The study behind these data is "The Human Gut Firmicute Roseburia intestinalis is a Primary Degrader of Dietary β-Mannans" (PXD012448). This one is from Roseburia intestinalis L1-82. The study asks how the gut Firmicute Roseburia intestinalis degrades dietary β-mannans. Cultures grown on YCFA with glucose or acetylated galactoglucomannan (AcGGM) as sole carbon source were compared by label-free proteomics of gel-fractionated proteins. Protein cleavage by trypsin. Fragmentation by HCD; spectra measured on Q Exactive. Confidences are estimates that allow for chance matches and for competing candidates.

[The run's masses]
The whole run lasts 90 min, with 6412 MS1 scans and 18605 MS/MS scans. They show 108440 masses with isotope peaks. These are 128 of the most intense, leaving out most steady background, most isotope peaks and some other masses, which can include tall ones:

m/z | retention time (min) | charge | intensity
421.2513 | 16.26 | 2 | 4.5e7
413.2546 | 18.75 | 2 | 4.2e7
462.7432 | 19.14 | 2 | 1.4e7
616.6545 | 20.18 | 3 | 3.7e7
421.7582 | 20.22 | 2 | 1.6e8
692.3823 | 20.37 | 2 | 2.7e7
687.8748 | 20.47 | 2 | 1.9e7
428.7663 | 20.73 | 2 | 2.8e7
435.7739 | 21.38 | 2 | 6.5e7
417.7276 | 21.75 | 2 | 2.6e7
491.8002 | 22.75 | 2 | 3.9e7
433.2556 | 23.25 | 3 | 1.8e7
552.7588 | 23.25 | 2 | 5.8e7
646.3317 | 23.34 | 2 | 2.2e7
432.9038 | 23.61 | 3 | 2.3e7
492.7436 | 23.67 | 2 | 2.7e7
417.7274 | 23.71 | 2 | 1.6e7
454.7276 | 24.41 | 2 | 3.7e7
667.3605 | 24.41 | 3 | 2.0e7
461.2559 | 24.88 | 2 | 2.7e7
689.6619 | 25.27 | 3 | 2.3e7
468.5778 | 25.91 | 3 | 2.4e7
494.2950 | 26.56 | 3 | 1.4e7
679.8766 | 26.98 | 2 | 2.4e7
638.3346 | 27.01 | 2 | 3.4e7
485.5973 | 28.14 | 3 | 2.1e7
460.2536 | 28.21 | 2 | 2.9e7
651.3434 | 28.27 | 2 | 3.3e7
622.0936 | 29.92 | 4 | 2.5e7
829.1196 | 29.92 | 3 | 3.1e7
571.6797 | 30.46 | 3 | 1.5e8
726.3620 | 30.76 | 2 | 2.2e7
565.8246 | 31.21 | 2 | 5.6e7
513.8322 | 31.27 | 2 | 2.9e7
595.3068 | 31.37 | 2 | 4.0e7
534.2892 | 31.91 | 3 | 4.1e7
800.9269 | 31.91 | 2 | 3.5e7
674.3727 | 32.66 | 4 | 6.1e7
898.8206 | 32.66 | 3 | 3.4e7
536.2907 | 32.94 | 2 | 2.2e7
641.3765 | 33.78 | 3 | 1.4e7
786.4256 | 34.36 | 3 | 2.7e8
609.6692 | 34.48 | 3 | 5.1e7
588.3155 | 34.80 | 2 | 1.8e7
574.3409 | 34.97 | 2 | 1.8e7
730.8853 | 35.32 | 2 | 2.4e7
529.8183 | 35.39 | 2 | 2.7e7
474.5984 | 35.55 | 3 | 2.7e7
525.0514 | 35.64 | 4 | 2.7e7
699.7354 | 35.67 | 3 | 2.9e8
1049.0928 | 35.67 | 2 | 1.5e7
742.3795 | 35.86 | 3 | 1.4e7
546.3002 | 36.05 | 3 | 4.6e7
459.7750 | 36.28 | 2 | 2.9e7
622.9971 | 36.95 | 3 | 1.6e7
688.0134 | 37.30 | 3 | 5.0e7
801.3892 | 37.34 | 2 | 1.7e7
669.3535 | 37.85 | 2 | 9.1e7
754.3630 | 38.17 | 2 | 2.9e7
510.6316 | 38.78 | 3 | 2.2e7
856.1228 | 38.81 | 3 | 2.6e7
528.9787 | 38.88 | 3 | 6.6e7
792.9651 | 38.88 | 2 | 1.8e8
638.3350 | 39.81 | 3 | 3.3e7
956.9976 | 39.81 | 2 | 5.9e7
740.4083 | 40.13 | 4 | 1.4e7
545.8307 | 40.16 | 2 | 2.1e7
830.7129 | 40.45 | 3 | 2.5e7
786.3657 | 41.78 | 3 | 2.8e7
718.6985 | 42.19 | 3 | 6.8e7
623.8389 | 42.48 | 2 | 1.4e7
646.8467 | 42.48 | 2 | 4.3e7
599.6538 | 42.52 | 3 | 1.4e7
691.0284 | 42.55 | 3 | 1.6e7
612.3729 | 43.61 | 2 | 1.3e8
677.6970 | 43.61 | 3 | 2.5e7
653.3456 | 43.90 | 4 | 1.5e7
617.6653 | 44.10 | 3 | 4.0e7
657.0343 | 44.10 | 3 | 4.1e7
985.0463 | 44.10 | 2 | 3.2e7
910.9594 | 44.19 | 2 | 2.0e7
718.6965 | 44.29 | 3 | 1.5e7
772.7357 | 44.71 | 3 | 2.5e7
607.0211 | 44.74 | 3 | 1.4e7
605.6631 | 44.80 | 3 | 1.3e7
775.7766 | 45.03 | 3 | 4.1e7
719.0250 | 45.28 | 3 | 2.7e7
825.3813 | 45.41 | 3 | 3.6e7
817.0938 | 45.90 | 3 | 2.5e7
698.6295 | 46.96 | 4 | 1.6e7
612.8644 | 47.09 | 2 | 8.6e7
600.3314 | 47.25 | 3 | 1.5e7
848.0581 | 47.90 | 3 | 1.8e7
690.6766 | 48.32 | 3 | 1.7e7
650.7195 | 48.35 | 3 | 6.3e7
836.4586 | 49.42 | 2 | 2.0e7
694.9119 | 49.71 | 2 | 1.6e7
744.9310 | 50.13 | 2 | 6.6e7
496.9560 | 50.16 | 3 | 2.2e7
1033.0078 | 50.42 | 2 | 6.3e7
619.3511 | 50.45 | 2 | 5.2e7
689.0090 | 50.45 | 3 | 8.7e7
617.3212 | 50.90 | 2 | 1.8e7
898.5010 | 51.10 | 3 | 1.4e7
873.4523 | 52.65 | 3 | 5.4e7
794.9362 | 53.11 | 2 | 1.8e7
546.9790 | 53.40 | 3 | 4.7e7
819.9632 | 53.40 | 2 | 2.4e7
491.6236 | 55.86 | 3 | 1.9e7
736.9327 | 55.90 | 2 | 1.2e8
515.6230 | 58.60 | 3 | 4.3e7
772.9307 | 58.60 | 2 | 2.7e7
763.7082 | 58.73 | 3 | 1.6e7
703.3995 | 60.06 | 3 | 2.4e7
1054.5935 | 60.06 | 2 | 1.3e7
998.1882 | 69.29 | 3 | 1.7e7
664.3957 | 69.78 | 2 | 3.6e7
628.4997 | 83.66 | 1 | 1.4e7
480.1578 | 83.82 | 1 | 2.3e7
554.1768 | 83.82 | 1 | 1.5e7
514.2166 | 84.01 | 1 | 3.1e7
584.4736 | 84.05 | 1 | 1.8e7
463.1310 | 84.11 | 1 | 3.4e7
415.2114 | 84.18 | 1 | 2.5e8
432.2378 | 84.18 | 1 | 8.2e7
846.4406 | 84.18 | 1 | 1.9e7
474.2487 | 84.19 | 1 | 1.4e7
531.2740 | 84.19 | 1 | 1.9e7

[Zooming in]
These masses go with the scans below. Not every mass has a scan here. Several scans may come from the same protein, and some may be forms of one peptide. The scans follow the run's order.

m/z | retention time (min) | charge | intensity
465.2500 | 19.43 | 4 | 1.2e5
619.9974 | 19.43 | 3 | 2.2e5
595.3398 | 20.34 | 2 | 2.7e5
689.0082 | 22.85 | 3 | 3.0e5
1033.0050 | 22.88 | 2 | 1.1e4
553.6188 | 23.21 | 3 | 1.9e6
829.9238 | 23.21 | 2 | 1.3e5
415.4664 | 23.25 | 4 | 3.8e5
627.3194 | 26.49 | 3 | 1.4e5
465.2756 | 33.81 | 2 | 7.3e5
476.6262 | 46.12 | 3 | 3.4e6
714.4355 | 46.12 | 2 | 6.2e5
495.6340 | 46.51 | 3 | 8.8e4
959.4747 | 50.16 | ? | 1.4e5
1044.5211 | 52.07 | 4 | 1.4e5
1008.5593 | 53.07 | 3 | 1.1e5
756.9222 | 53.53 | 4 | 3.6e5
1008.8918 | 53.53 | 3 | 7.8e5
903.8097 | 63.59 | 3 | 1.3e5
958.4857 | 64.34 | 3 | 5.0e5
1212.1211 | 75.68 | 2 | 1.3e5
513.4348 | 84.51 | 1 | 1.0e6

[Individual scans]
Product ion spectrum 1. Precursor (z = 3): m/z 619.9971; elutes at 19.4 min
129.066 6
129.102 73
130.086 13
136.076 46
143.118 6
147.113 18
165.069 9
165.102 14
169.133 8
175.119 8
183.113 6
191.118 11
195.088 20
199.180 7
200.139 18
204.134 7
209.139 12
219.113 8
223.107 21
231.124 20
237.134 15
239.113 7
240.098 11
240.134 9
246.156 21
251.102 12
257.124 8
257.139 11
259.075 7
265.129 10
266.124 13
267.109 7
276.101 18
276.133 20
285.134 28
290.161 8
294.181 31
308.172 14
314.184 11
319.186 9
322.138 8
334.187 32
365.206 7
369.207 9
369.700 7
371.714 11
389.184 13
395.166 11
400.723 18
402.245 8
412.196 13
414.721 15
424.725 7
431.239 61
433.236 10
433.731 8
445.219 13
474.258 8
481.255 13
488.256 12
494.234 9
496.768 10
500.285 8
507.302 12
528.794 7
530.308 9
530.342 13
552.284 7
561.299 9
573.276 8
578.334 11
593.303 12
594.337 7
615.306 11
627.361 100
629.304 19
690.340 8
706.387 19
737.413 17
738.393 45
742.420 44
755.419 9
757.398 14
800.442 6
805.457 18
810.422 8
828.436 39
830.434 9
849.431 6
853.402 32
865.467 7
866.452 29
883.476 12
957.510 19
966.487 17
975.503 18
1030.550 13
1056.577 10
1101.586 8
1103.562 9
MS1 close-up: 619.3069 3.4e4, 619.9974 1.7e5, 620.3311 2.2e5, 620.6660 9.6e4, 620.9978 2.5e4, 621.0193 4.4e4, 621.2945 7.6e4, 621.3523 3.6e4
Peaks accounted for: 147.113 -> y1, 294.181 -> y2, 431.239 -> y3, 530.308 -> y4, 627.361 -> y5, 314.184 -> y5++, 755.419 -> y6, 883.476 -> y7, 1030.550 -> y8, 1101.586 -> y9, 200.139 -> b2, 507.302 -> b5, 594.337 -> b6, 757.398 -> b7, 828.436 -> b8, 414.721 -> b8++, 975.503 -> b9, 488.256 -> b9++, 1103.562 -> b10, 552.284 -> b10++, 129.102 -> y1-H2O, 130.086 -> y1-NH3, 738.393 -> y6-NH3, 369.700 -> y6-NH3++, 866.452 -> y7-NH3, 433.731 -> y7-NH3++, 183.113 -> b2-NH3, 319.186 -> b3-H2O, 810.422 -> b8-H2O, 800.442 -> a8, 308.172 -> int HGI, 322.138 -> int SYA, 334.187 -> int PVH, 481.255 -> int PVHF, 136.076 -> immonium Y
Proposed peptide: AKHGISYAFQQPVHFK (prob. 0.99)

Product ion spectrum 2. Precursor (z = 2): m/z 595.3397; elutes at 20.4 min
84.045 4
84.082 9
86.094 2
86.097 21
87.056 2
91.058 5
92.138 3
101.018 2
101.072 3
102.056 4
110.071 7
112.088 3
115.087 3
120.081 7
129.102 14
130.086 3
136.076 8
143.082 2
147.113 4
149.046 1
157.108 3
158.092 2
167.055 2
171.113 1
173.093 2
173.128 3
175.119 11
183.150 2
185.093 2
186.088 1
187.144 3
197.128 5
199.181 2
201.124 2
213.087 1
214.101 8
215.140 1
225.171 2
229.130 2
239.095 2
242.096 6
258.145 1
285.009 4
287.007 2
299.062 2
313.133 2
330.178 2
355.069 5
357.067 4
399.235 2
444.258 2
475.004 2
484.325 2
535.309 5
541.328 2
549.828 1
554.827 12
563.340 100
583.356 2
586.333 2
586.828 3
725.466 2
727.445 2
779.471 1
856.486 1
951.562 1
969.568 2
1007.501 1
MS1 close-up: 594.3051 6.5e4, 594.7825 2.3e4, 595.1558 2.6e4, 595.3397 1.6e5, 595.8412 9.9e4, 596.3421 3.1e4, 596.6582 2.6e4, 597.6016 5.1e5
Peaks accounted for: 175.119 -> y1, 399.235 -> b3, 583.356 -> b5, 157.108 -> y1-H2O, 158.092 -> y1-NH3, 229.130 -> y2-NH3, 330.178 -> y3-NH3, 727.445 -> y7-CH4SO, 856.486 -> y8-CH4SO, 969.568 -> y9-CH4SO, 951.562 -> b9-CH4SO, 563.340 -> parent-CH4SO++, 586.333 -> parent-H2O++, 586.828 -> parent-NH3++, 84.045 -> immonium E-H2O, 86.097 -> immonium L/I, 102.056 -> immonium E, 112.088 -> immonium R-NH3
Proposed peptide: RIEIAM(ox)ITAR (prob. 0.90)

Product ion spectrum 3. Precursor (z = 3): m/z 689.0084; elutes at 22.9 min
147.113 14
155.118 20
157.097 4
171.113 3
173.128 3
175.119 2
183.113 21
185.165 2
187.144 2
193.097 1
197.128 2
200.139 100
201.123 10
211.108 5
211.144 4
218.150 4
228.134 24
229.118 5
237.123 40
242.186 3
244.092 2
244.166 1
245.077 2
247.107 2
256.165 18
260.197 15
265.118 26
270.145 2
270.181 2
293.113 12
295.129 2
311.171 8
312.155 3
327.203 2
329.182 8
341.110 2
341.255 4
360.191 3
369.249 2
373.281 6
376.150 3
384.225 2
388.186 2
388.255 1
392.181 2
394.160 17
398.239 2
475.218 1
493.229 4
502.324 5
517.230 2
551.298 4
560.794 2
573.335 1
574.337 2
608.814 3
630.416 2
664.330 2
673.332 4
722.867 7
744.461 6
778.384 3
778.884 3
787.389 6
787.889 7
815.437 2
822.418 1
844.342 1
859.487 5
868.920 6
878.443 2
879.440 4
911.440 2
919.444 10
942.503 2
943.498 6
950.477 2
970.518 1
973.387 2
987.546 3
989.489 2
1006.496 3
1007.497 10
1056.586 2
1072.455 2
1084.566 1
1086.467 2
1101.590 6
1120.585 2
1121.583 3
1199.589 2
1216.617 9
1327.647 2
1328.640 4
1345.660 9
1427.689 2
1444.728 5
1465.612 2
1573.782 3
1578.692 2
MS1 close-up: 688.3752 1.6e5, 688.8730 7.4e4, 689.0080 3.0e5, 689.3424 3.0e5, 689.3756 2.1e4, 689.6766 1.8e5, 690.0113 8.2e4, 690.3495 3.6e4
Peaks accounted for: 147.113 -> y1, 260.197 -> y2, 373.281 -> y3, 187.144 -> y3++, 502.324 -> y4, 630.416 -> y5, 744.461 -> y6, 859.487 -> y7, 987.546 -> y8, 1101.590 -> y9, 551.298 -> y9++, 1216.617 -> y10, 608.814 -> y10++, 1345.660 -> y11, 673.332 -> y11++, 1444.728 -> y12, 722.867 -> y12++, 1573.782 -> y13, 787.389 -> y13++, 868.920 -> y14++, 919.444 -> y15++, 228.134 -> b2, 329.182 -> b3, 242.186 -> y2-H2O, 970.518 -> y8-NH3, 1084.566 -> y9-NH3, 1199.589 -> y10-NH3, 1327.647 -> y11-H2O, 1328.640 -> y11-NH3, 664.330 -> y11-H2O++, 1427.689 -> y12-NH3, 778.384 -> y13-H2O++, 211.108 -> b2-NH3, 311.171 -> b3-H2O, 312.155 -> b3-NH3, 475.218 -> b4-NH3, 200.139 -> a2, 201.123 -> int EV-CO, 229.118 -> int EV, 237.123 -> int TY-CO, 244.092 -> int QD, 245.077 -> int ED, 247.107 -> int TY-H2O, 265.118 -> int TY, 293.113 -> int YE, 376.150 -> int TYE-H2O, 392.181 -> int YEV, 394.160 -> int TYE, 493.229 -> int TYEV, 778.884 -> y13-H2O++ isotope, 787.889 -> y13++ isotope
Proposed peptide: NITYEVEDNQDNKEILK (prob. 0.99)
Probably co-isolated: VGVIGAGTM(ox)GQGIAK, charge 2, m/z 687.87; its peaks: 157.097 -> b2, 218.150 -> y2, 256.165 -> b3, 369.249 -> b4, 388.255 -> y4, 573.335 -> y6, 878.443 -> y9, 1006.496 -> y11

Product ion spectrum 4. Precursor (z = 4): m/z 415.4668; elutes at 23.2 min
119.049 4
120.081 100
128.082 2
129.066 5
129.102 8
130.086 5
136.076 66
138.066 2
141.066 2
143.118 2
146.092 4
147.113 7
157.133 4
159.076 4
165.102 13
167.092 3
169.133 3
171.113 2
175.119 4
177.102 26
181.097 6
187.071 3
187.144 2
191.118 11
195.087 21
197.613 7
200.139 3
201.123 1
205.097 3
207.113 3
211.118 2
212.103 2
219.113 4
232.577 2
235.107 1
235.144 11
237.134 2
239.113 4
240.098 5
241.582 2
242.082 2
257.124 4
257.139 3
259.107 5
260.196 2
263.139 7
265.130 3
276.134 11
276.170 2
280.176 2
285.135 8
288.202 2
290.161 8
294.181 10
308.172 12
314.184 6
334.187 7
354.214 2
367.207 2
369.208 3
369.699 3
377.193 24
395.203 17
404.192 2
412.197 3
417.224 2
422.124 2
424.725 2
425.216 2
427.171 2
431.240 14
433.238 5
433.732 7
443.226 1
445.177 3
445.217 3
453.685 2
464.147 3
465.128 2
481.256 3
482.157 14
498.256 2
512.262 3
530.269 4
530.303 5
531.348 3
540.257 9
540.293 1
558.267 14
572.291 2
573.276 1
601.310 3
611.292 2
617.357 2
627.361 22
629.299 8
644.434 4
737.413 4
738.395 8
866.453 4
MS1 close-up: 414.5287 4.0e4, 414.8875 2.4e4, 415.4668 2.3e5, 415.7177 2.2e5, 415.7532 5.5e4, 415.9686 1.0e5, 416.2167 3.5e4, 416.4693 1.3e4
Relative to scan 1, the neutral mass is about 199.13 Da lighter. Recurring here: scan 1's y1, y2, y3, y4, y5 and y5++. Moved by the same mass: that scan's b5 to 308.172 (b3 here), b6 to 395.203 (b4 here), b7 to 558.267 (b5 here), b8 to 629.299 (b6 here).
Peaks accounted for: 147.113 -> y1, 294.181 -> y2, 431.240 -> y3, 530.303 -> y4, 627.361 -> y5, 314.184 -> y5++, 195.087 -> b2, 308.172 -> b3, 395.203 -> b4, 558.267 -> b5, 629.299 -> b6, 129.102 -> y1-H2O, 130.086 -> y1-NH3, 276.170 -> y2-H2O, 738.395 -> y6-NH3, 369.699 -> y6-NH3++, 866.453 -> y7-NH3, 433.732 -> y7-NH3++, 290.161 -> b3-H2O, 377.193 -> b4-H2O, 540.257 -> b5-H2O, 611.292 -> b6-H2O, 167.092 -> a2, 280.176 -> a3, 367.207 -> a4, 530.269 -> a5, 601.310 -> a6, 143.118 -> int GI-CO, 171.113 -> int GI, 191.118 -> int AF-CO, 201.123 -> int IS, 207.113 -> int YA-CO, 219.113 -> int AF, 235.107 -> int YA, 237.134 -> int VH, 257.124 -> int QQ, 257.139 -> int HF-CO, 276.134 -> int FQ, 285.135 -> int HF, 334.187 -> int PVH, 404.192 -> int FQQ, 481.256 -> int PVHF, 120.081 -> immonium F, 136.076 -> immonium Y
Proposed peptide: HGISYAFQQPVHFK (prob. 0.99)

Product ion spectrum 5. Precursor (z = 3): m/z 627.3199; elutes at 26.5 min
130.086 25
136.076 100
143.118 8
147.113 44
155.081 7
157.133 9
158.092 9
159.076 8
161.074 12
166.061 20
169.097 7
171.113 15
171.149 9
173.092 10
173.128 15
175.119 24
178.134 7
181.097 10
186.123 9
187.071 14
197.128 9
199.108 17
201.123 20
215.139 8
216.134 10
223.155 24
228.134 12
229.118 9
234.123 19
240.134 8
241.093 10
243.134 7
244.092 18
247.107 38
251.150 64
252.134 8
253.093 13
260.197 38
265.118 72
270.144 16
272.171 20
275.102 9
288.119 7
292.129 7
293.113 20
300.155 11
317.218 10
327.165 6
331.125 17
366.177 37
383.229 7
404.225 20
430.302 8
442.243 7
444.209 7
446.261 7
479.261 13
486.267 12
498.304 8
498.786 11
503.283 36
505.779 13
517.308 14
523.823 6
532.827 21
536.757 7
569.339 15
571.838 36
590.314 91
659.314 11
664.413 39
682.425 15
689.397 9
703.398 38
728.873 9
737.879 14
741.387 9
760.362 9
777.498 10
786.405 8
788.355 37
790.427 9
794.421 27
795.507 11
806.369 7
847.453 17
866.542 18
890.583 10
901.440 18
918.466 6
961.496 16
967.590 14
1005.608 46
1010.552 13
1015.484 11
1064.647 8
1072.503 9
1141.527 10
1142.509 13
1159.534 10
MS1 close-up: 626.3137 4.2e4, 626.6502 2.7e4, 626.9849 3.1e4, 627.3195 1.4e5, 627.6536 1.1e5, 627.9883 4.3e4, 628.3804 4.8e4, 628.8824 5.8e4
Peaks accounted for: 147.113 -> y1, 260.197 -> y2, 446.261 -> y4, 503.283 -> y5, 590.314 -> y6, 703.398 -> y7, 790.427 -> y8, 847.453 -> y9, 961.496 -> y10, 737.879 -> y14++, 794.421 -> y15++, 293.113 -> b2, 806.369 -> b6, 130.086 -> y1-NH3, 728.873 -> y14-H2O++, 275.102 -> b2-H2O, 659.314 -> b5-H2O, 788.355 -> b6-H2O, 901.440 -> b7-H2O, 1015.484 -> b8-H2O, 1072.503 -> b9-H2O, 536.757 -> b9-H2O++, 1159.534 -> b10-H2O, 265.118 -> a2, 244.092 -> int GGE, 300.155 -> int GEL, 331.125 -> int SGGE, 136.076 -> immonium Y
Proposed peptide: EYIDREINGSLSGGELK (prob. 0.99)

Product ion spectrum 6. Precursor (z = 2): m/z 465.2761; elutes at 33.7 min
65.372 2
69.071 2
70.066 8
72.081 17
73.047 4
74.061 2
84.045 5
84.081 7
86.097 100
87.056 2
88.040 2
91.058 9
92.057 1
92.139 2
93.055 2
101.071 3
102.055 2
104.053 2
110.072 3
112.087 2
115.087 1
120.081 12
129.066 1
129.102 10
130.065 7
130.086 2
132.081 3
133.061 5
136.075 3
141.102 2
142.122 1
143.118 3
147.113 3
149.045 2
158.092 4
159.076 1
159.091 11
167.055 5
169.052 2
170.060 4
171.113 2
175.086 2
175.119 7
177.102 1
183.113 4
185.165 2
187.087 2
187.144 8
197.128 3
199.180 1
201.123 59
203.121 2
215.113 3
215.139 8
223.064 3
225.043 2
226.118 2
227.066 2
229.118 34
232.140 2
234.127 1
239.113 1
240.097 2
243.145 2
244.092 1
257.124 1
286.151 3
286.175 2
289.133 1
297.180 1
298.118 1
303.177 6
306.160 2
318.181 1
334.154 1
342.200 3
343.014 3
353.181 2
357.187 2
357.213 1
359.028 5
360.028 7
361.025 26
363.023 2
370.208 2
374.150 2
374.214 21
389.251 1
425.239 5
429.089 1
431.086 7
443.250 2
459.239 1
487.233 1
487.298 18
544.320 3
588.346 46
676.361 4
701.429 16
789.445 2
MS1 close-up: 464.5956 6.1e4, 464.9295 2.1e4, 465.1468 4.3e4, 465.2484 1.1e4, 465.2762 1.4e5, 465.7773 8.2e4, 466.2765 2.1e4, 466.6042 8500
Peaks accounted for: 175.119 -> y1, 232.140 -> y2, 303.177 -> y3, 374.214 -> y4, 487.298 -> y5, 588.346 -> y6, 701.429 -> y7, 229.118 -> b2, 342.200 -> b3, 443.250 -> b4, 158.092 -> y1-NH3, 215.113 -> y2-NH3, 286.151 -> y3-NH3, 357.187 -> y4-NH3, 425.239 -> b4-H2O, 88.040 -> a1, 201.123 -> a2, 101.071 -> int AG-CO, 129.066 -> int AG, 187.144 -> int IT-CO, 197.128 -> int IT-H2O, 215.139 -> int IT, 286.175 -> int TIA, 357.213 -> int TIAA, 74.061 -> immonium T, 86.097 -> immonium L/I, 112.087 -> immonium R-NH3
Proposed peptide: DLITIAAGR (prob. 0.99)

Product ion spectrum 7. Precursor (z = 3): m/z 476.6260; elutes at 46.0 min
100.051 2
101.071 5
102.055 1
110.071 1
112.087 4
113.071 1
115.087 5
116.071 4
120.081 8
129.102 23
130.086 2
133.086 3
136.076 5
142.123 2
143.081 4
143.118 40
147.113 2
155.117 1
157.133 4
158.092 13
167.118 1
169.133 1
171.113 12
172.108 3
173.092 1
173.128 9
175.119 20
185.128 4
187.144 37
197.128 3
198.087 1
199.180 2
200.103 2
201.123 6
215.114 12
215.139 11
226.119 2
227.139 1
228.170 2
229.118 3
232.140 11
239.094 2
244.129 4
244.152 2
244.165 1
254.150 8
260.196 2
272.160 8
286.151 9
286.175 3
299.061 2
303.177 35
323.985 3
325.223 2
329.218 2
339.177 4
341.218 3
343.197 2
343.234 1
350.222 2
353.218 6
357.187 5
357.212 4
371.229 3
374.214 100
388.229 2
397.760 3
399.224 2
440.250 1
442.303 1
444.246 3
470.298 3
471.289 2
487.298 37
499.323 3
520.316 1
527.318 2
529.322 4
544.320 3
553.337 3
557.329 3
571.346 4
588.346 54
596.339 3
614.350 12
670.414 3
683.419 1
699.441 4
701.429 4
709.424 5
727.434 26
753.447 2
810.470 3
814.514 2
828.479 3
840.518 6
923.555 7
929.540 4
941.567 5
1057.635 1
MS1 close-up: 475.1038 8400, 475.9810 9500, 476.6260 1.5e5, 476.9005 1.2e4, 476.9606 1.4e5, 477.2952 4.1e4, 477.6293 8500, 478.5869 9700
Relative to scan 6, the neutral mass is about 498.32 Da heavier. The peaks in common include that scan's y1, y2, y3, y4, y5, y6 and y7. Shifted by that mass: that scan's b2 to 727.434 (b7 here), b3 to 840.518 (b8 here), b4 to 941.567 (b9 here).
Peaks accounted for: 175.119 -> y1, 232.140 -> y2, 303.177 -> y3, 374.214 -> y4, 487.298 -> y5, 244.152 -> y5++, 588.346 -> y6, 701.429 -> y7, 814.514 -> y8, 929.540 -> y9, 1057.635 -> y10, 529.322 -> y10++, 171.113 -> b2, 272.160 -> b3, 371.229 -> b4, 499.323 -> b5, 614.350 -> b6, 727.434 -> b7, 840.518 -> b8, 941.567 -> b9, 471.289 -> b9++, 158.092 -> y1-NH3, 215.114 -> y2-NH3, 286.151 -> y3-NH3, 357.187 -> y4-NH3, 683.419 -> y7-H2O, 520.316 -> y10-H2O++, 254.150 -> b3-H2O, 353.218 -> b4-H2O, 596.339 -> b6-H2O, 709.424 -> b7-H2O, 923.555 -> b9-H2O, 143.118 -> a2, 244.165 -> a3, 343.234 -> a4, 699.441 -> a7, 115.087 -> int AA-CO, 143.081 -> int AA, 157.133 -> int IA-CO, 173.128 -> int TV-CO, 185.128 -> int IA, 187.144 -> int LT-CO, 197.128 -> int LT-H2O, 200.103 -> int AAG, 201.123 -> int TV, 215.139 -> int LT, 228.170 -> int VK, 229.118 -> int DL, 244.129 -> int KD, 286.175 -> int TIA, 329.218 -> int TVK, 343.197 -> int VKD, 357.212 -> int KDL, 442.303 -> int LTVK, 444.246 -> int TVKD, 470.298 -> int KDLI, 112.087 -> immonium R-NH3
Proposed peptide: GLTVKDLITIAAGR (prob. 0.99)

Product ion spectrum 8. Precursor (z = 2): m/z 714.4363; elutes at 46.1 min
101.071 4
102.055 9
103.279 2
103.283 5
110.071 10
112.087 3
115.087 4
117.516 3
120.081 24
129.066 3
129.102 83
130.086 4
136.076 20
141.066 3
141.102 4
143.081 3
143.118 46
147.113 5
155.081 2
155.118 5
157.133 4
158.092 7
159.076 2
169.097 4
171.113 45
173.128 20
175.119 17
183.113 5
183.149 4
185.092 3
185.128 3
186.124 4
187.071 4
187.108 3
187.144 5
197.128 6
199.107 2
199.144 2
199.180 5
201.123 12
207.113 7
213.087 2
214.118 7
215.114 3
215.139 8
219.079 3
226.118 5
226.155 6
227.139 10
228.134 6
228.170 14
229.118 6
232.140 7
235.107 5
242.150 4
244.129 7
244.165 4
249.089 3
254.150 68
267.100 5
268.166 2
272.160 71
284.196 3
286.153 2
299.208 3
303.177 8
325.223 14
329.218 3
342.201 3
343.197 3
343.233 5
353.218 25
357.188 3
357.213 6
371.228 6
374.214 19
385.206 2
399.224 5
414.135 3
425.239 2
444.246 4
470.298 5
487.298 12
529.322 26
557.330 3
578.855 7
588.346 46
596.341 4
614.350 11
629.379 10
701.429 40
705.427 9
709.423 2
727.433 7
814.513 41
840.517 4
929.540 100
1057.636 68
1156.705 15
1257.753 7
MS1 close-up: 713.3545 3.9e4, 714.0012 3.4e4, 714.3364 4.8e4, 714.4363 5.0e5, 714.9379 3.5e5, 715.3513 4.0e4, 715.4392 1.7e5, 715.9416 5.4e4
The same neutral mass as scan 7, in a different charge state and at about the same time. Shared peaks include that scan's y4, y5, y6, y7, y8, y9, y10 and y10++.
Peaks accounted for: 175.119 -> y1, 232.140 -> y2, 303.177 -> y3, 374.214 -> y4, 487.298 -> y5, 588.346 -> y6, 701.429 -> y7, 814.513 -> y8, 929.540 -> y9, 1057.636 -> y10, 529.322 -> y10++, 1156.705 -> y11, 578.855 -> y11++, 1257.753 -> y12, 629.379 -> y12++, 171.113 -> b2, 272.160 -> b3, 371.228 -> b4, 614.350 -> b6, 727.433 -> b7, 840.517 -> b8, 158.092 -> y1-NH3, 215.114 -> y2-NH3, 286.153 -> y3-NH3, 357.188 -> y4-NH3, 254.150 -> b3-H2O, 353.218 -> b4-H2O, 596.341 -> b6-H2O, 709.423 -> b7-H2O, 143.118 -> a2, 244.165 -> a3, 343.233 -> a4, 705.427 -> parent-H2O++, 101.071 -> int AG-CO, 115.087 -> int AA-CO, 129.066 -> int AG, 143.081 -> int AA, 157.133 -> int IA-CO, 173.128 -> int TV-CO, 183.113 -> int TV-H2O, 185.128 -> int IA, 187.144 -> int LT-CO, 197.128 -> int LT-H2O, 201.123 -> int TV, 215.139 -> int LT, 228.170 -> int VK, 229.118 -> int DL, 244.129 -> int KD, 329.218 -> int TVK, 342.201 -> int DLI, 343.197 -> int VKD, 357.213 -> int KDL, 444.246 -> int TVKD, 470.298 -> int KDLI, 112.087 -> immonium R-NH3
Proposed peptide: GLTVKDLITIAAGR (prob. 0.99)

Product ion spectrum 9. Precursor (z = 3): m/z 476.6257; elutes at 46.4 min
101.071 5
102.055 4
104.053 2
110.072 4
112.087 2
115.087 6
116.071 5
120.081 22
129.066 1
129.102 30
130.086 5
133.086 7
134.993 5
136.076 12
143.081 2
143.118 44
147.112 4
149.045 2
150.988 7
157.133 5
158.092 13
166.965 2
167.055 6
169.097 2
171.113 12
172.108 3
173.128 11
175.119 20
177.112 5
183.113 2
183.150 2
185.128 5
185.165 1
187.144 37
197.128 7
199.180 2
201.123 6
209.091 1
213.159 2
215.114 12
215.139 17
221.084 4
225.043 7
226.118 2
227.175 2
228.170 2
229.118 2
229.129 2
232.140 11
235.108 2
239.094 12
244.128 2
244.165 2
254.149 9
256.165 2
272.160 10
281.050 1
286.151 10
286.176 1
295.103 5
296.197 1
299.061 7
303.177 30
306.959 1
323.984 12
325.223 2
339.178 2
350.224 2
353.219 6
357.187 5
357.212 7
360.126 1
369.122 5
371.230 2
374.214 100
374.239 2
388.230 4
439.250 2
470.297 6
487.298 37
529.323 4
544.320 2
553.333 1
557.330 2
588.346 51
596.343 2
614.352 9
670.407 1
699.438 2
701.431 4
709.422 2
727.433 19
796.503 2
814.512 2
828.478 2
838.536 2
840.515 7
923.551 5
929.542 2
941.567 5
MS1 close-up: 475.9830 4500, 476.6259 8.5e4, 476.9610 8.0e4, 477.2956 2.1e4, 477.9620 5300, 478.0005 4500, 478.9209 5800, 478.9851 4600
The same precursor as scan 7 and at about the same time. The peaks in common include that scan's y3, y4, y5, y6, y7, y8, y9 and y10++.
Peaks accounted for: 175.119 -> y1, 232.140 -> y2, 303.177 -> y3, 374.214 -> y4, 487.298 -> y5, 588.346 -> y6, 701.431 -> y7, 814.512 -> y8, 929.542 -> y9, 529.323 -> y10++, 171.113 -> b2, 272.160 -> b3, 371.230 -> b4, 614.352 -> b6, 727.433 -> b7, 840.515 -> b8, 941.567 -> b9, 158.092 -> y1-NH3, 215.114 -> y2-NH3, 286.151 -> y3-NH3, 357.187 -> y4-NH3, 796.503 -> y8-H2O, 254.149 -> b3-H2O, 353.219 -> b4-H2O, 596.343 -> b6-H2O, 709.422 -> b7-H2O, 923.551 -> b9-H2O, 143.118 -> a2, 244.165 -> a3, 699.438 -> a7, 101.071 -> int AG-CO, 115.087 -> int AA-CO, 129.066 -> int AG, 143.081 -> int AA, 157.133 -> int IA-CO, 173.128 -> int TV-CO, 183.113 -> int TV-H2O, 185.128 -> int IA, 187.144 -> int LT-CO, 197.128 -> int LT-H2O, 199.180 -> int LI-CO, 201.123 -> int TV, 215.139 -> int LT, 227.175 -> int LI, 228.170 -> int VK, 229.118 -> int DL, 244.128 -> int KD, 256.165 -> int IAA, 286.176 -> int TIA, 357.212 -> int KDL, 470.297 -> int KDLI, 112.087 -> immonium R-NH3
Proposed peptide: GLTVKDLITIAAGR (prob. 0.99)

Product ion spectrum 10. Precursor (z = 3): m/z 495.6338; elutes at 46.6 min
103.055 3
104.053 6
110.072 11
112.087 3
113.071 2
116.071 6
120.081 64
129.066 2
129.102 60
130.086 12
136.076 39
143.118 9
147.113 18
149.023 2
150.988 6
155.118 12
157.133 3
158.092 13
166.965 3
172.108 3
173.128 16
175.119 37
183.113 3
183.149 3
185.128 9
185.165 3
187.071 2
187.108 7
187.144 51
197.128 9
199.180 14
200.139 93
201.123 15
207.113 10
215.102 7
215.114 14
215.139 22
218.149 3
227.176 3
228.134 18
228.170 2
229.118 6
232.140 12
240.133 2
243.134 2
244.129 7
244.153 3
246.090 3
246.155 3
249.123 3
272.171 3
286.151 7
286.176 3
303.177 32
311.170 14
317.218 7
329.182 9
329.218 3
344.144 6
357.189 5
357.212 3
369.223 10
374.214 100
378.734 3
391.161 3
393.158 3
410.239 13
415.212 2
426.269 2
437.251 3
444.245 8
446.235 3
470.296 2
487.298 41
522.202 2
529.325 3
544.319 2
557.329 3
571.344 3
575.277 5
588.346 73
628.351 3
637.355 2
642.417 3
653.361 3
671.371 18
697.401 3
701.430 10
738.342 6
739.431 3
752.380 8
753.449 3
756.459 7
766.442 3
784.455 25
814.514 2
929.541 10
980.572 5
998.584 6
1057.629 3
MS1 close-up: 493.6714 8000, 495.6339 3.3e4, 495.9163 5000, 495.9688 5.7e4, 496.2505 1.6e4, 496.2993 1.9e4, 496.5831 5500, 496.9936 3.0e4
Compared with scan 8, this peptide measures about 57.02 Da heavier. The peaks in common include scan 8's y4, y5, y6, y7, y8, y9, y10 and y10++. Moved by the same mass: scan 8's b2 to 228.134, b3 to 329.182, b6 to 671.371, b7 to 784.455.
Peaks accounted for: 175.119 -> y1, 232.140 -> y2, 303.177 -> y3, 374.214 -> y4, 487.298 -> y5, 244.153 -> y5++, 588.346 -> y6, 701.430 -> y7, 814.514 -> y8, 929.541 -> y9, 1057.629 -> y10, 529.325 -> y10++, 228.134 -> b2, 329.182 -> b3, 671.371 -> b6, 784.455 -> b7, 998.584 -> b9, 158.092 -> y1-NH3, 215.114 -> y2-NH3, 286.151 -> y3-NH3, 357.189 -> y4-NH3, 311.170 -> b3-H2O, 410.239 -> b4-H2O, 653.361 -> b6-H2O, 766.442 -> b7-H2O, 980.572 -> b9-H2O, 200.139 -> a2, 756.459 -> a7, 129.066 -> int AG, 157.133 -> int IA-CO, 173.128 -> int TV-CO, 183.113 -> int TV-H2O, 185.128 -> int IA, 187.144 -> int LT-CO, 197.128 -> int LT-H2O, 199.180 -> int LI-CO, 201.123 -> int TV, 215.139 -> int LT, 227.176 -> int LI, 228.170 -> int VK, 229.118 -> int DL, 244.129 -> int KD, 286.176 -> int TIA, 329.218 -> int TVK, 357.212 -> int KDL, 444.245 -> int TVKD, 470.296 -> int KDLI, 112.087 -> immonium R-NH3
Proposed peptide: (cam)-GLTVKDLITIAAGR (prob. 0.75)

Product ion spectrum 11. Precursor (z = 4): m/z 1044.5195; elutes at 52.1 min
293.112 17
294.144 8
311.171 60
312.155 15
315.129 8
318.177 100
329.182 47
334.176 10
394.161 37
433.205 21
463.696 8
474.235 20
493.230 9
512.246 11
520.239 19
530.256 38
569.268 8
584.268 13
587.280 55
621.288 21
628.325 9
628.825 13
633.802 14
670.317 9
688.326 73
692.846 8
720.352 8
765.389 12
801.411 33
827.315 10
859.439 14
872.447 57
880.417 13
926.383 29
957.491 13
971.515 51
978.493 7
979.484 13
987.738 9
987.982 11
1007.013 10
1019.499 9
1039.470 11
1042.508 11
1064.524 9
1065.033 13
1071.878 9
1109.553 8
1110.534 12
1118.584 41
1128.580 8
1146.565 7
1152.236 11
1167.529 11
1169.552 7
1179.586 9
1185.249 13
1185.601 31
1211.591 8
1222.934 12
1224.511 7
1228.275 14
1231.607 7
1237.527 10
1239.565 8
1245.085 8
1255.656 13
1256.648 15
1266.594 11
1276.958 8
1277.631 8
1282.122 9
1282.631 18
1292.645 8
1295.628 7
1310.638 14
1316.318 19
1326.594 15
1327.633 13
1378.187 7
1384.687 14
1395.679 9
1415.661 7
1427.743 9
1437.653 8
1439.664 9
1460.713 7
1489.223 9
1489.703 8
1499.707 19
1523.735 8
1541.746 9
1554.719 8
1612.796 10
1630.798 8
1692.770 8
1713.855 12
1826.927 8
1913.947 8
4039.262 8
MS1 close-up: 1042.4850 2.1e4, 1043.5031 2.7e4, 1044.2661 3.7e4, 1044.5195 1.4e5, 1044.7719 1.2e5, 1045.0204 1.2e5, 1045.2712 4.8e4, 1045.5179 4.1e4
Peaks accounted for: 318.177 -> y4, 433.205 -> y5, 530.256 -> y6, 587.280 -> y7, 294.144 -> y7++, 688.326 -> y8, 801.411 -> y9, 872.447 -> y10, 971.515 -> y11, 1118.584 -> y12, 628.325 -> y13++, 1384.687 -> y14, 692.846 -> y14++, 1499.707 -> y15, 1612.796 -> y16, 1713.855 -> y17, 1826.927 -> y18, 1913.947 -> y19, 957.491 -> y19++, 1007.013 -> y20++, 1064.524 -> y21++, 1128.580 -> y22++, 1152.236 -> y32+++, 1185.249 -> y33+++, 1228.275 -> y34+++, 1282.631 -> y35+++, 1316.318 -> y36+++, 329.182 -> b3, 621.288 -> b5, 720.352 -> b6, 1395.679 -> b24++, 1019.499 -> b26+++, 670.317 -> y8-H2O, 311.171 -> b3-H2O, 312.155 -> b3-NH3, 474.235 -> b4-H2O, 293.112 -> int YE, 394.161 -> int TYE, 493.230 -> int TYEV, 628.825 -> y13++ isotope, 1065.033 -> y21++ isotope
Proposed peptide: NITYEVEDNQDNKEILKDVSLTIDEHFVAITGPN(deam)GGGK picked at isotope +1 (prob. 0.90)

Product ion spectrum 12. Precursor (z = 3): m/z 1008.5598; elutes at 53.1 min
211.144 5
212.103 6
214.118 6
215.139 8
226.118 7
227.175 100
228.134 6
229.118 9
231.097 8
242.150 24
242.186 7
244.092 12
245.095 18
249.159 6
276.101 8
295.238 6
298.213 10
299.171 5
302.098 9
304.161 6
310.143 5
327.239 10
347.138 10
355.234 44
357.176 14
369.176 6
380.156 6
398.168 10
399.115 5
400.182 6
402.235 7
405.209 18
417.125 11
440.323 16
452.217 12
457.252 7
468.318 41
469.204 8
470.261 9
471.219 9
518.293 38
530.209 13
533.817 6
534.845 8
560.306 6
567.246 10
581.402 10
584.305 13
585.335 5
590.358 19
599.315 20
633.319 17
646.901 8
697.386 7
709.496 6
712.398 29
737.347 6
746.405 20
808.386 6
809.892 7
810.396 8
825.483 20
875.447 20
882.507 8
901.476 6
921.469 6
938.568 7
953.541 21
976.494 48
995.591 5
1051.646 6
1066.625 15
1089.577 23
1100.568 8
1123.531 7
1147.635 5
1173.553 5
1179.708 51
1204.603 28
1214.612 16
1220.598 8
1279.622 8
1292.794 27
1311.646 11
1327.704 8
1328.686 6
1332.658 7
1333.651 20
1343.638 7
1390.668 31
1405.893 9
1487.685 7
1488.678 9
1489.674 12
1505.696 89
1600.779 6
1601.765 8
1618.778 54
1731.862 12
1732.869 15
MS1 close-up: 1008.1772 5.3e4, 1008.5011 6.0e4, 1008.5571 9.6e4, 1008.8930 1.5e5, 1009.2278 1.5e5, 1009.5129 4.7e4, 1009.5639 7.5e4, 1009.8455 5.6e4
Peaks accounted for: 304.161 -> y2, 405.209 -> y3, 518.293 -> y4, 633.319 -> y5, 746.405 -> y6, 875.447 -> y7, 976.494 -> y8, 1089.577 -> y9, 1204.603 -> y10, 1333.651 -> y11, 1390.668 -> y12, 1505.696 -> y13, 1618.778 -> y14, 809.892 -> y14++, 1731.862 -> y15, 227.175 -> b2, 298.213 -> b3, 355.234 -> b4, 468.318 -> b5, 581.402 -> b6, 709.496 -> b7, 1051.646 -> b11, 1179.708 -> b12, 590.358 -> b12++, 1292.794 -> b13, 646.901 -> b13++, 1487.685 -> y13-H2O, 1488.678 -> y13-NH3, 1600.779 -> y14-H2O, 1601.765 -> y14-NH3, 327.239 -> a4, 440.323 -> a5, 215.139 -> int IT, 229.118 -> int LD, 231.097 -> int TE, 242.150 -> int QI, 242.186 -> int IK, 299.171 -> int GQI, 302.098 -> int DGE, 417.125 -> int DGED, 471.219 -> int PTSGQ, 584.305 -> int PTSGQI, 810.396 -> y14++ isotope, 1489.674 -> y13-NH3 isotope, 1732.869 -> y15 isotope
Proposed peptide: IIAGIIKPTSGQIILDGEDITELDITER (prob. 0.99)

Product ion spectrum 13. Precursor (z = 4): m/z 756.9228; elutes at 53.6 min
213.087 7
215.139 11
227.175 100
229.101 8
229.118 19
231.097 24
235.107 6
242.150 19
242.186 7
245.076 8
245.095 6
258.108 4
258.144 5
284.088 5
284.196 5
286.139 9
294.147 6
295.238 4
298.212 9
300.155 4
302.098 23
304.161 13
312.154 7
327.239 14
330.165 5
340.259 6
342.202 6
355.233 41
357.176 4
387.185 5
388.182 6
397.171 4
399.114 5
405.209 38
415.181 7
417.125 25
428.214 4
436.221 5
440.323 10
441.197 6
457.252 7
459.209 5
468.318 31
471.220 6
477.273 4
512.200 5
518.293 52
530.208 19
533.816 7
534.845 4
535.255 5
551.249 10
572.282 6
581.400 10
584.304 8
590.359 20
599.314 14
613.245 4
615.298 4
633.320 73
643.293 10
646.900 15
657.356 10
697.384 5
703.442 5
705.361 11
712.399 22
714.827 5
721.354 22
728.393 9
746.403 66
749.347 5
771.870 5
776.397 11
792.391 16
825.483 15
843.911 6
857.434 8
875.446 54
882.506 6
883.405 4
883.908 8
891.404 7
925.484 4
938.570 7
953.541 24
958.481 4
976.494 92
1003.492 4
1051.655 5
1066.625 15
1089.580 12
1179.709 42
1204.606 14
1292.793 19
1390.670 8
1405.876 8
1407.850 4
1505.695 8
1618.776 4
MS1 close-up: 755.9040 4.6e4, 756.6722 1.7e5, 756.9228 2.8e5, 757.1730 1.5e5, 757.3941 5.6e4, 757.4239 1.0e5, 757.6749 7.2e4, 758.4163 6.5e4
Peaks accounted for: 304.161 -> y2, 405.209 -> y3, 518.293 -> y4, 633.320 -> y5, 746.403 -> y6, 875.446 -> y7, 976.494 -> y8, 1089.580 -> y9, 1204.606 -> y10, 1390.670 -> y12, 1505.695 -> y13, 1618.776 -> y14, 227.175 -> b2, 298.212 -> b3, 355.233 -> b4, 468.318 -> b5, 581.400 -> b6, 1051.655 -> b11, 1179.709 -> b12, 590.359 -> b12++, 1292.793 -> b13, 646.900 -> b13++, 1405.876 -> b14, 703.442 -> b14++, 388.182 -> y3-NH3, 728.393 -> y6-H2O, 857.434 -> y7-H2O, 958.481 -> y8-H2O, 327.239 -> a4, 440.323 -> a5, 213.087 -> int TE-H2O, 215.139 -> int IT, 229.118 -> int LD, 231.097 -> int TE, 242.150 -> int QI, 242.186 -> int IK, 245.076 -> int ED, 284.088 -> int DGE-H2O, 284.196 -> int GII, 286.139 -> int PTS, 302.098 -> int DGE, 312.154 -> int DIT-H2O, 330.165 -> int DIT, 340.259 -> int IIL, 342.202 -> int ILD, 415.181 -> int LDGE, 417.125 -> int DGED, 459.209 -> int EDIT, 471.220 -> int PTSGQ, 584.304 -> int PTSGQI
Proposed peptide: IIAGIIKPTSGQIILDGEDITELDITER picked at isotope +1 (prob. 0.99)

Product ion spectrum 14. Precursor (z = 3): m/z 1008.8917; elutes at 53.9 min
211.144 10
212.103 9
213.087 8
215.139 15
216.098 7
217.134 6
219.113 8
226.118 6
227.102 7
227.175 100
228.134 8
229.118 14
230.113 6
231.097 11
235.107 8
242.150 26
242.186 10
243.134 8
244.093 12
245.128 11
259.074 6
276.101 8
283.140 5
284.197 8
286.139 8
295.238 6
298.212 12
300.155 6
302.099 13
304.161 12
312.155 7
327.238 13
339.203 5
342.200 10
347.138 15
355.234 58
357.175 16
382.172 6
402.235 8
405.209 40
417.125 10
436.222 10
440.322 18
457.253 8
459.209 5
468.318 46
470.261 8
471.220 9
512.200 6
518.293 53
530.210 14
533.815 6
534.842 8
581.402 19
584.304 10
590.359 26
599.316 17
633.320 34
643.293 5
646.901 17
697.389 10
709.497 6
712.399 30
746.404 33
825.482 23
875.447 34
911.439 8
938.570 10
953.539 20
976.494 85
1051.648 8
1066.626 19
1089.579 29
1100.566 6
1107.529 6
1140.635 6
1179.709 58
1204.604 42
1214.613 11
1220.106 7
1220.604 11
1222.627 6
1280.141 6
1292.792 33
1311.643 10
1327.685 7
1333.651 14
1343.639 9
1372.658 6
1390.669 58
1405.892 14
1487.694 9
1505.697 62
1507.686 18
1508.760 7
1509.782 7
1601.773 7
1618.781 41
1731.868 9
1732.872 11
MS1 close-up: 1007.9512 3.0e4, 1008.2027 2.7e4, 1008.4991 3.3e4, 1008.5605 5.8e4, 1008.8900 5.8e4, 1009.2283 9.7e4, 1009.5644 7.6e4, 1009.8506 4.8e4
Peaks accounted for: 304.161 -> y2, 405.209 -> y3, 518.293 -> y4, 633.320 -> y5, 746.404 -> y6, 875.447 -> y7, 976.494 -> y8, 1089.579 -> y9, 1204.604 -> y10, 1333.651 -> y11, 1390.669 -> y12, 1505.697 -> y13, 1618.781 -> y14, 1731.868 -> y15, 227.175 -> b2, 298.212 -> b3, 355.234 -> b4, 468.318 -> b5, 581.402 -> b6, 709.497 -> b7, 1051.648 -> b11, 1179.709 -> b12, 590.359 -> b12++, 1292.792 -> b13, 646.901 -> b13++, 1372.658 -> y12-H2O, 1487.694 -> y13-H2O, 327.238 -> a4, 440.322 -> a5, 213.087 -> int TE-H2O, 215.139 -> int IT, 229.118 -> int LD, 231.097 -> int TE, 242.150 -> int QI, 242.186 -> int IK, 243.134 -> int EL, 284.197 -> int GII, 286.139 -> int PTS, 302.099 -> int DGE, 342.200 -> int ILD, 417.125 -> int DGED, 459.209 -> int EDIT, 471.220 -> int PTSGQ, 584.304 -> int PTSGQI, 1732.872 -> y15 isotope
Proposed peptide: IIAGIIKPTSGQIILDGEDITELDITER picked at isotope +1 (prob. 0.99)

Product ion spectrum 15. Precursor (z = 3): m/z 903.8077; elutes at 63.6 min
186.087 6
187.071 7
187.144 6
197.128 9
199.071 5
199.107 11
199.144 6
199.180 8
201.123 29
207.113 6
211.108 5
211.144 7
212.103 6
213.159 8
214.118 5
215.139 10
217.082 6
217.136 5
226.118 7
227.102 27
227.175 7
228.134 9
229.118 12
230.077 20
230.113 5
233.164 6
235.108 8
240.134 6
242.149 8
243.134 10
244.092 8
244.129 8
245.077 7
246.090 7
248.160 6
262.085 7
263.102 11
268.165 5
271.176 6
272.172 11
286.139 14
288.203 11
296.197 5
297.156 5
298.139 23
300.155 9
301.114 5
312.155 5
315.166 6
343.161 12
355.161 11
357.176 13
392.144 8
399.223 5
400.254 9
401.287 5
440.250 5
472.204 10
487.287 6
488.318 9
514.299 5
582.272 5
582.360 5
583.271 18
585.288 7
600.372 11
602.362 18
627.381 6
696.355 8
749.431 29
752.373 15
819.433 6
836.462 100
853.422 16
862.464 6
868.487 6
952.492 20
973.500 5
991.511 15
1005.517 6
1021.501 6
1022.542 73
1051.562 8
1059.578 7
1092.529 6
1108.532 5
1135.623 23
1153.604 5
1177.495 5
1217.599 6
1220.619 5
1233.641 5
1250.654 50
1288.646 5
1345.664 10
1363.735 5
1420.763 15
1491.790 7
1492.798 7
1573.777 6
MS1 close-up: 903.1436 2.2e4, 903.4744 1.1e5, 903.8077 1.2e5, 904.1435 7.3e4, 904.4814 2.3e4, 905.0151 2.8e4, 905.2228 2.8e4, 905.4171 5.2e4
Peaks accounted for: 288.203 -> y2, 401.287 -> y3, 488.318 -> y4, 602.362 -> y5, 749.431 -> y6, 836.462 -> y7, 1022.542 -> y8, 1135.623 -> y9, 1250.654 -> y10, 1363.735 -> y11, 1420.763 -> y12, 1491.790 -> y13, 400.254 -> b4, 487.287 -> b5, 600.372 -> b6, 862.464 -> b8, 991.511 -> b9, 1217.599 -> b11, 1288.646 -> b12, 1345.664 -> b13, 1573.777 -> b15, 271.176 -> y2-NH3, 819.433 -> y7-NH3, 1005.517 -> y8-NH3, 582.360 -> b6-H2O, 973.500 -> b9-H2O, 199.107 -> int EP-CO, 199.180 -> int LI-CO, 201.123 -> int LS, 207.113 -> int SF-CO, 217.082 -> int DE-CO, 227.102 -> int EP, 227.175 -> int LI, 229.118 -> int ID, 235.108 -> int SF, 242.149 -> int AGI, 245.077 -> int DE, 263.102 -> int FD, 286.139 -> int GID, 297.156 -> int NSL-H2O, 298.139 -> int PEA, 315.166 -> int NSL, 355.161 -> int PEAG, 357.176 -> int AGID, 392.144 -> int FDE, 399.223 -> int GIDL, 583.271 -> int PEAGID, 1492.798 -> y13 isotope
Proposed peptide: GTKLSIFDEPEAGIDLWSFNSLIR picked at isotope +1 (prob. 0.99)

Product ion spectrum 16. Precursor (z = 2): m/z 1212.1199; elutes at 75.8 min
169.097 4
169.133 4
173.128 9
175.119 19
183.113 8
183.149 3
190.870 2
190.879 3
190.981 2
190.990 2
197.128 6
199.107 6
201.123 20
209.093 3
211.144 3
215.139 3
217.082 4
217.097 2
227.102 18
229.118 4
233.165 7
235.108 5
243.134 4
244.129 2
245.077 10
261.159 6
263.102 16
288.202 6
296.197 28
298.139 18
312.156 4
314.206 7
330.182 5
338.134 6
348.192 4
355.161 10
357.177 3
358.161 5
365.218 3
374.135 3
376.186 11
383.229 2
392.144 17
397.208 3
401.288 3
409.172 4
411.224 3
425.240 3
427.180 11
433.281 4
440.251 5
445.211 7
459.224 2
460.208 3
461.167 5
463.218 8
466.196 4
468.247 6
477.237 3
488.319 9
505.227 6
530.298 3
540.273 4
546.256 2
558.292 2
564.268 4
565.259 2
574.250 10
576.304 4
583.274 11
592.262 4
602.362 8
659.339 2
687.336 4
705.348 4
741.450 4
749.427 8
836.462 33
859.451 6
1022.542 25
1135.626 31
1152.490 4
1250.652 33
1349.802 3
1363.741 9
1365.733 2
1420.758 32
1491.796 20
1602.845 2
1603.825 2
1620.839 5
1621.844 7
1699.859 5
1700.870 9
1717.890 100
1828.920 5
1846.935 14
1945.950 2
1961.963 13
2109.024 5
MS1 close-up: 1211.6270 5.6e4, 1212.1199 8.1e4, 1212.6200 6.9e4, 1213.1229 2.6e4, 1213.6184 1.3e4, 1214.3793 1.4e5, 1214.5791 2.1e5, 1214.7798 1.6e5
Peaks accounted for: 175.119 -> y1, 288.202 -> y2, 401.288 -> y3, 488.319 -> y4, 602.362 -> y5, 749.427 -> y6, 836.462 -> y7, 1022.542 -> y8, 1135.626 -> y9, 1250.652 -> y10, 1363.741 -> y11, 1420.758 -> y12, 1491.796 -> y13, 1620.839 -> y14, 1717.890 -> y15, 859.451 -> y15++, 1846.935 -> y16, 1961.963 -> y17, 2109.024 -> y18, 201.123 -> b2, 314.206 -> b3, 576.304 -> b5, 705.348 -> b6, 1603.825 -> y14-NH3, 1700.870 -> y15-NH3, 1828.920 -> y16-H2O, 183.113 -> b2-H2O, 296.197 -> b3-H2O, 558.292 -> b5-H2O, 687.336 -> b6-H2O, 173.128 -> a2, 199.107 -> int EP-CO, 209.093 -> int EP-H2O, 217.082 -> int DE-CO, 217.097 -> int SF-H2O, 227.102 -> int EP, 229.118 -> int ID, 233.165 -> int IF-CO, 235.108 -> int SF, 245.077 -> int DE, 261.159 -> int IF, 263.102 -> int FD, 298.139 -> int PEA, 330.182 -> int SIF-H2O, 348.192 -> int SIF, 355.161 -> int PEAG, 357.177 -> int AGID, 374.135 -> int FDE-H2O, 376.186 -> int IFD, 392.144 -> int FDE, 427.180 -> int EPEA, 463.218 -> int SIFD, 468.247 -> int PEAGI, 505.227 -> int IFDE, 583.274 -> int PEAGID, 1621.844 -> y14 isotope
Proposed peptide: LSIFDEPEAGIDLWSFNSLIR picked at isotope +1 (prob. 0.99)

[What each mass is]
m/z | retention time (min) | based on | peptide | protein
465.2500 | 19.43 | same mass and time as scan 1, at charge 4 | AKHGISYAFQQPVHFK | Lipopolysaccharide export system ATP-binding protein LptB (C7GG34)
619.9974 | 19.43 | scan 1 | AKHGISYAFQQPVHFK | Lipopolysaccharide export system ATP-binding protein LptB (C7GG34)
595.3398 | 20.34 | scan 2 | RIEIAM(ox)ITAR | Lipopolysaccharide export system ATP-binding protein LptB (C7GG34)
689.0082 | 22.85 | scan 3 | NITYEVEDNQDNKEILK | Lipopolysaccharide export system ATP-binding protein LptB (C7GG34)
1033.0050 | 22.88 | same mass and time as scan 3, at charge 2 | NITYEVEDNQDNKEILK | Lipopolysaccharide export system ATP-binding protein LptB (C7GG34)
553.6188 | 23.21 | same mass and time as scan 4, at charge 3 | HGISYAFQQPVHFK | Lipopolysaccharide export system ATP-binding protein LptB (C7GG34)
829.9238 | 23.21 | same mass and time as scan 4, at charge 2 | HGISYAFQQPVHFK | Lipopolysaccharide export system ATP-binding protein LptB (C7GG34)
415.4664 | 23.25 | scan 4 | HGISYAFQQPVHFK | Lipopolysaccharide export system ATP-binding protein LptB (C7GG34)
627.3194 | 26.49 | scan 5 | EYIDREINGSLSGGELK | Lipopolysaccharide export system ATP-binding protein LptB (C7GG34)
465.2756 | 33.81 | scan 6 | DLITIAAGR | Lipopolysaccharide export system ATP-binding protein LptB (C7GG34)
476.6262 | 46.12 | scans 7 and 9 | GLTVKDLITIAAGR | Lipopolysaccharide export system ATP-binding protein LptB (C7GG34)
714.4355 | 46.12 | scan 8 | GLTVKDLITIAAGR | Lipopolysaccharide export system ATP-binding protein LptB (C7GG34)
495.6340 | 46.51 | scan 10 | (cam)-GLTVKDLITIAAGR (uncertain) | Lipopolysaccharide export system ATP-binding protein LptB (C7GG34), if the peptide is right
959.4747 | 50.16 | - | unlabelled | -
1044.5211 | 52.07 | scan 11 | NITYEVEDNQDNKEILKDVSLTIDEHFVAITGPN(deam)GGGK picked at isotope +1 | Lipopolysaccharide export system ATP-binding protein LptB (C7GG34)
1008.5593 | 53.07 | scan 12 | IIAGIIKPTSGQIILDGEDITELDITER | Lipopolysaccharide export system ATP-binding protein LptB (C7GG34)
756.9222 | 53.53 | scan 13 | IIAGIIKPTSGQIILDGEDITELDITER picked at isotope +1 | Lipopolysaccharide export system ATP-binding protein LptB (C7GG34)
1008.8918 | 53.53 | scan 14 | IIAGIIKPTSGQIILDGEDITELDITER picked at isotope +1 | Lipopolysaccharide export system ATP-binding protein LptB (C7GG34)
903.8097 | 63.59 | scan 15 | GTKLSIFDEPEAGIDLWSFNSLIR picked at isotope +1 | Lipopolysaccharide export system ATP-binding protein LptB (C7GG34)
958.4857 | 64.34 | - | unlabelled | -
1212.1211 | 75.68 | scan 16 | LSIFDEPEAGIDLWSFNSLIR picked at isotope +1 | Lipopolysaccharide export system ATP-binding protein LptB (C7GG34)
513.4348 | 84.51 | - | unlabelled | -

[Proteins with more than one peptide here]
- Scans 1, 2, 3, 4, 5, 6, 7, 8, 9, 11, 12, 13, 14, 15 and 16: 11 peptides of Lipopolysaccharide export system ATP-binding protein LptB (lptB_1, C7GG34). These scans cover residues 6-43, 49-106 and 126-176 of its 240 residues. Scan 10 may belong here too.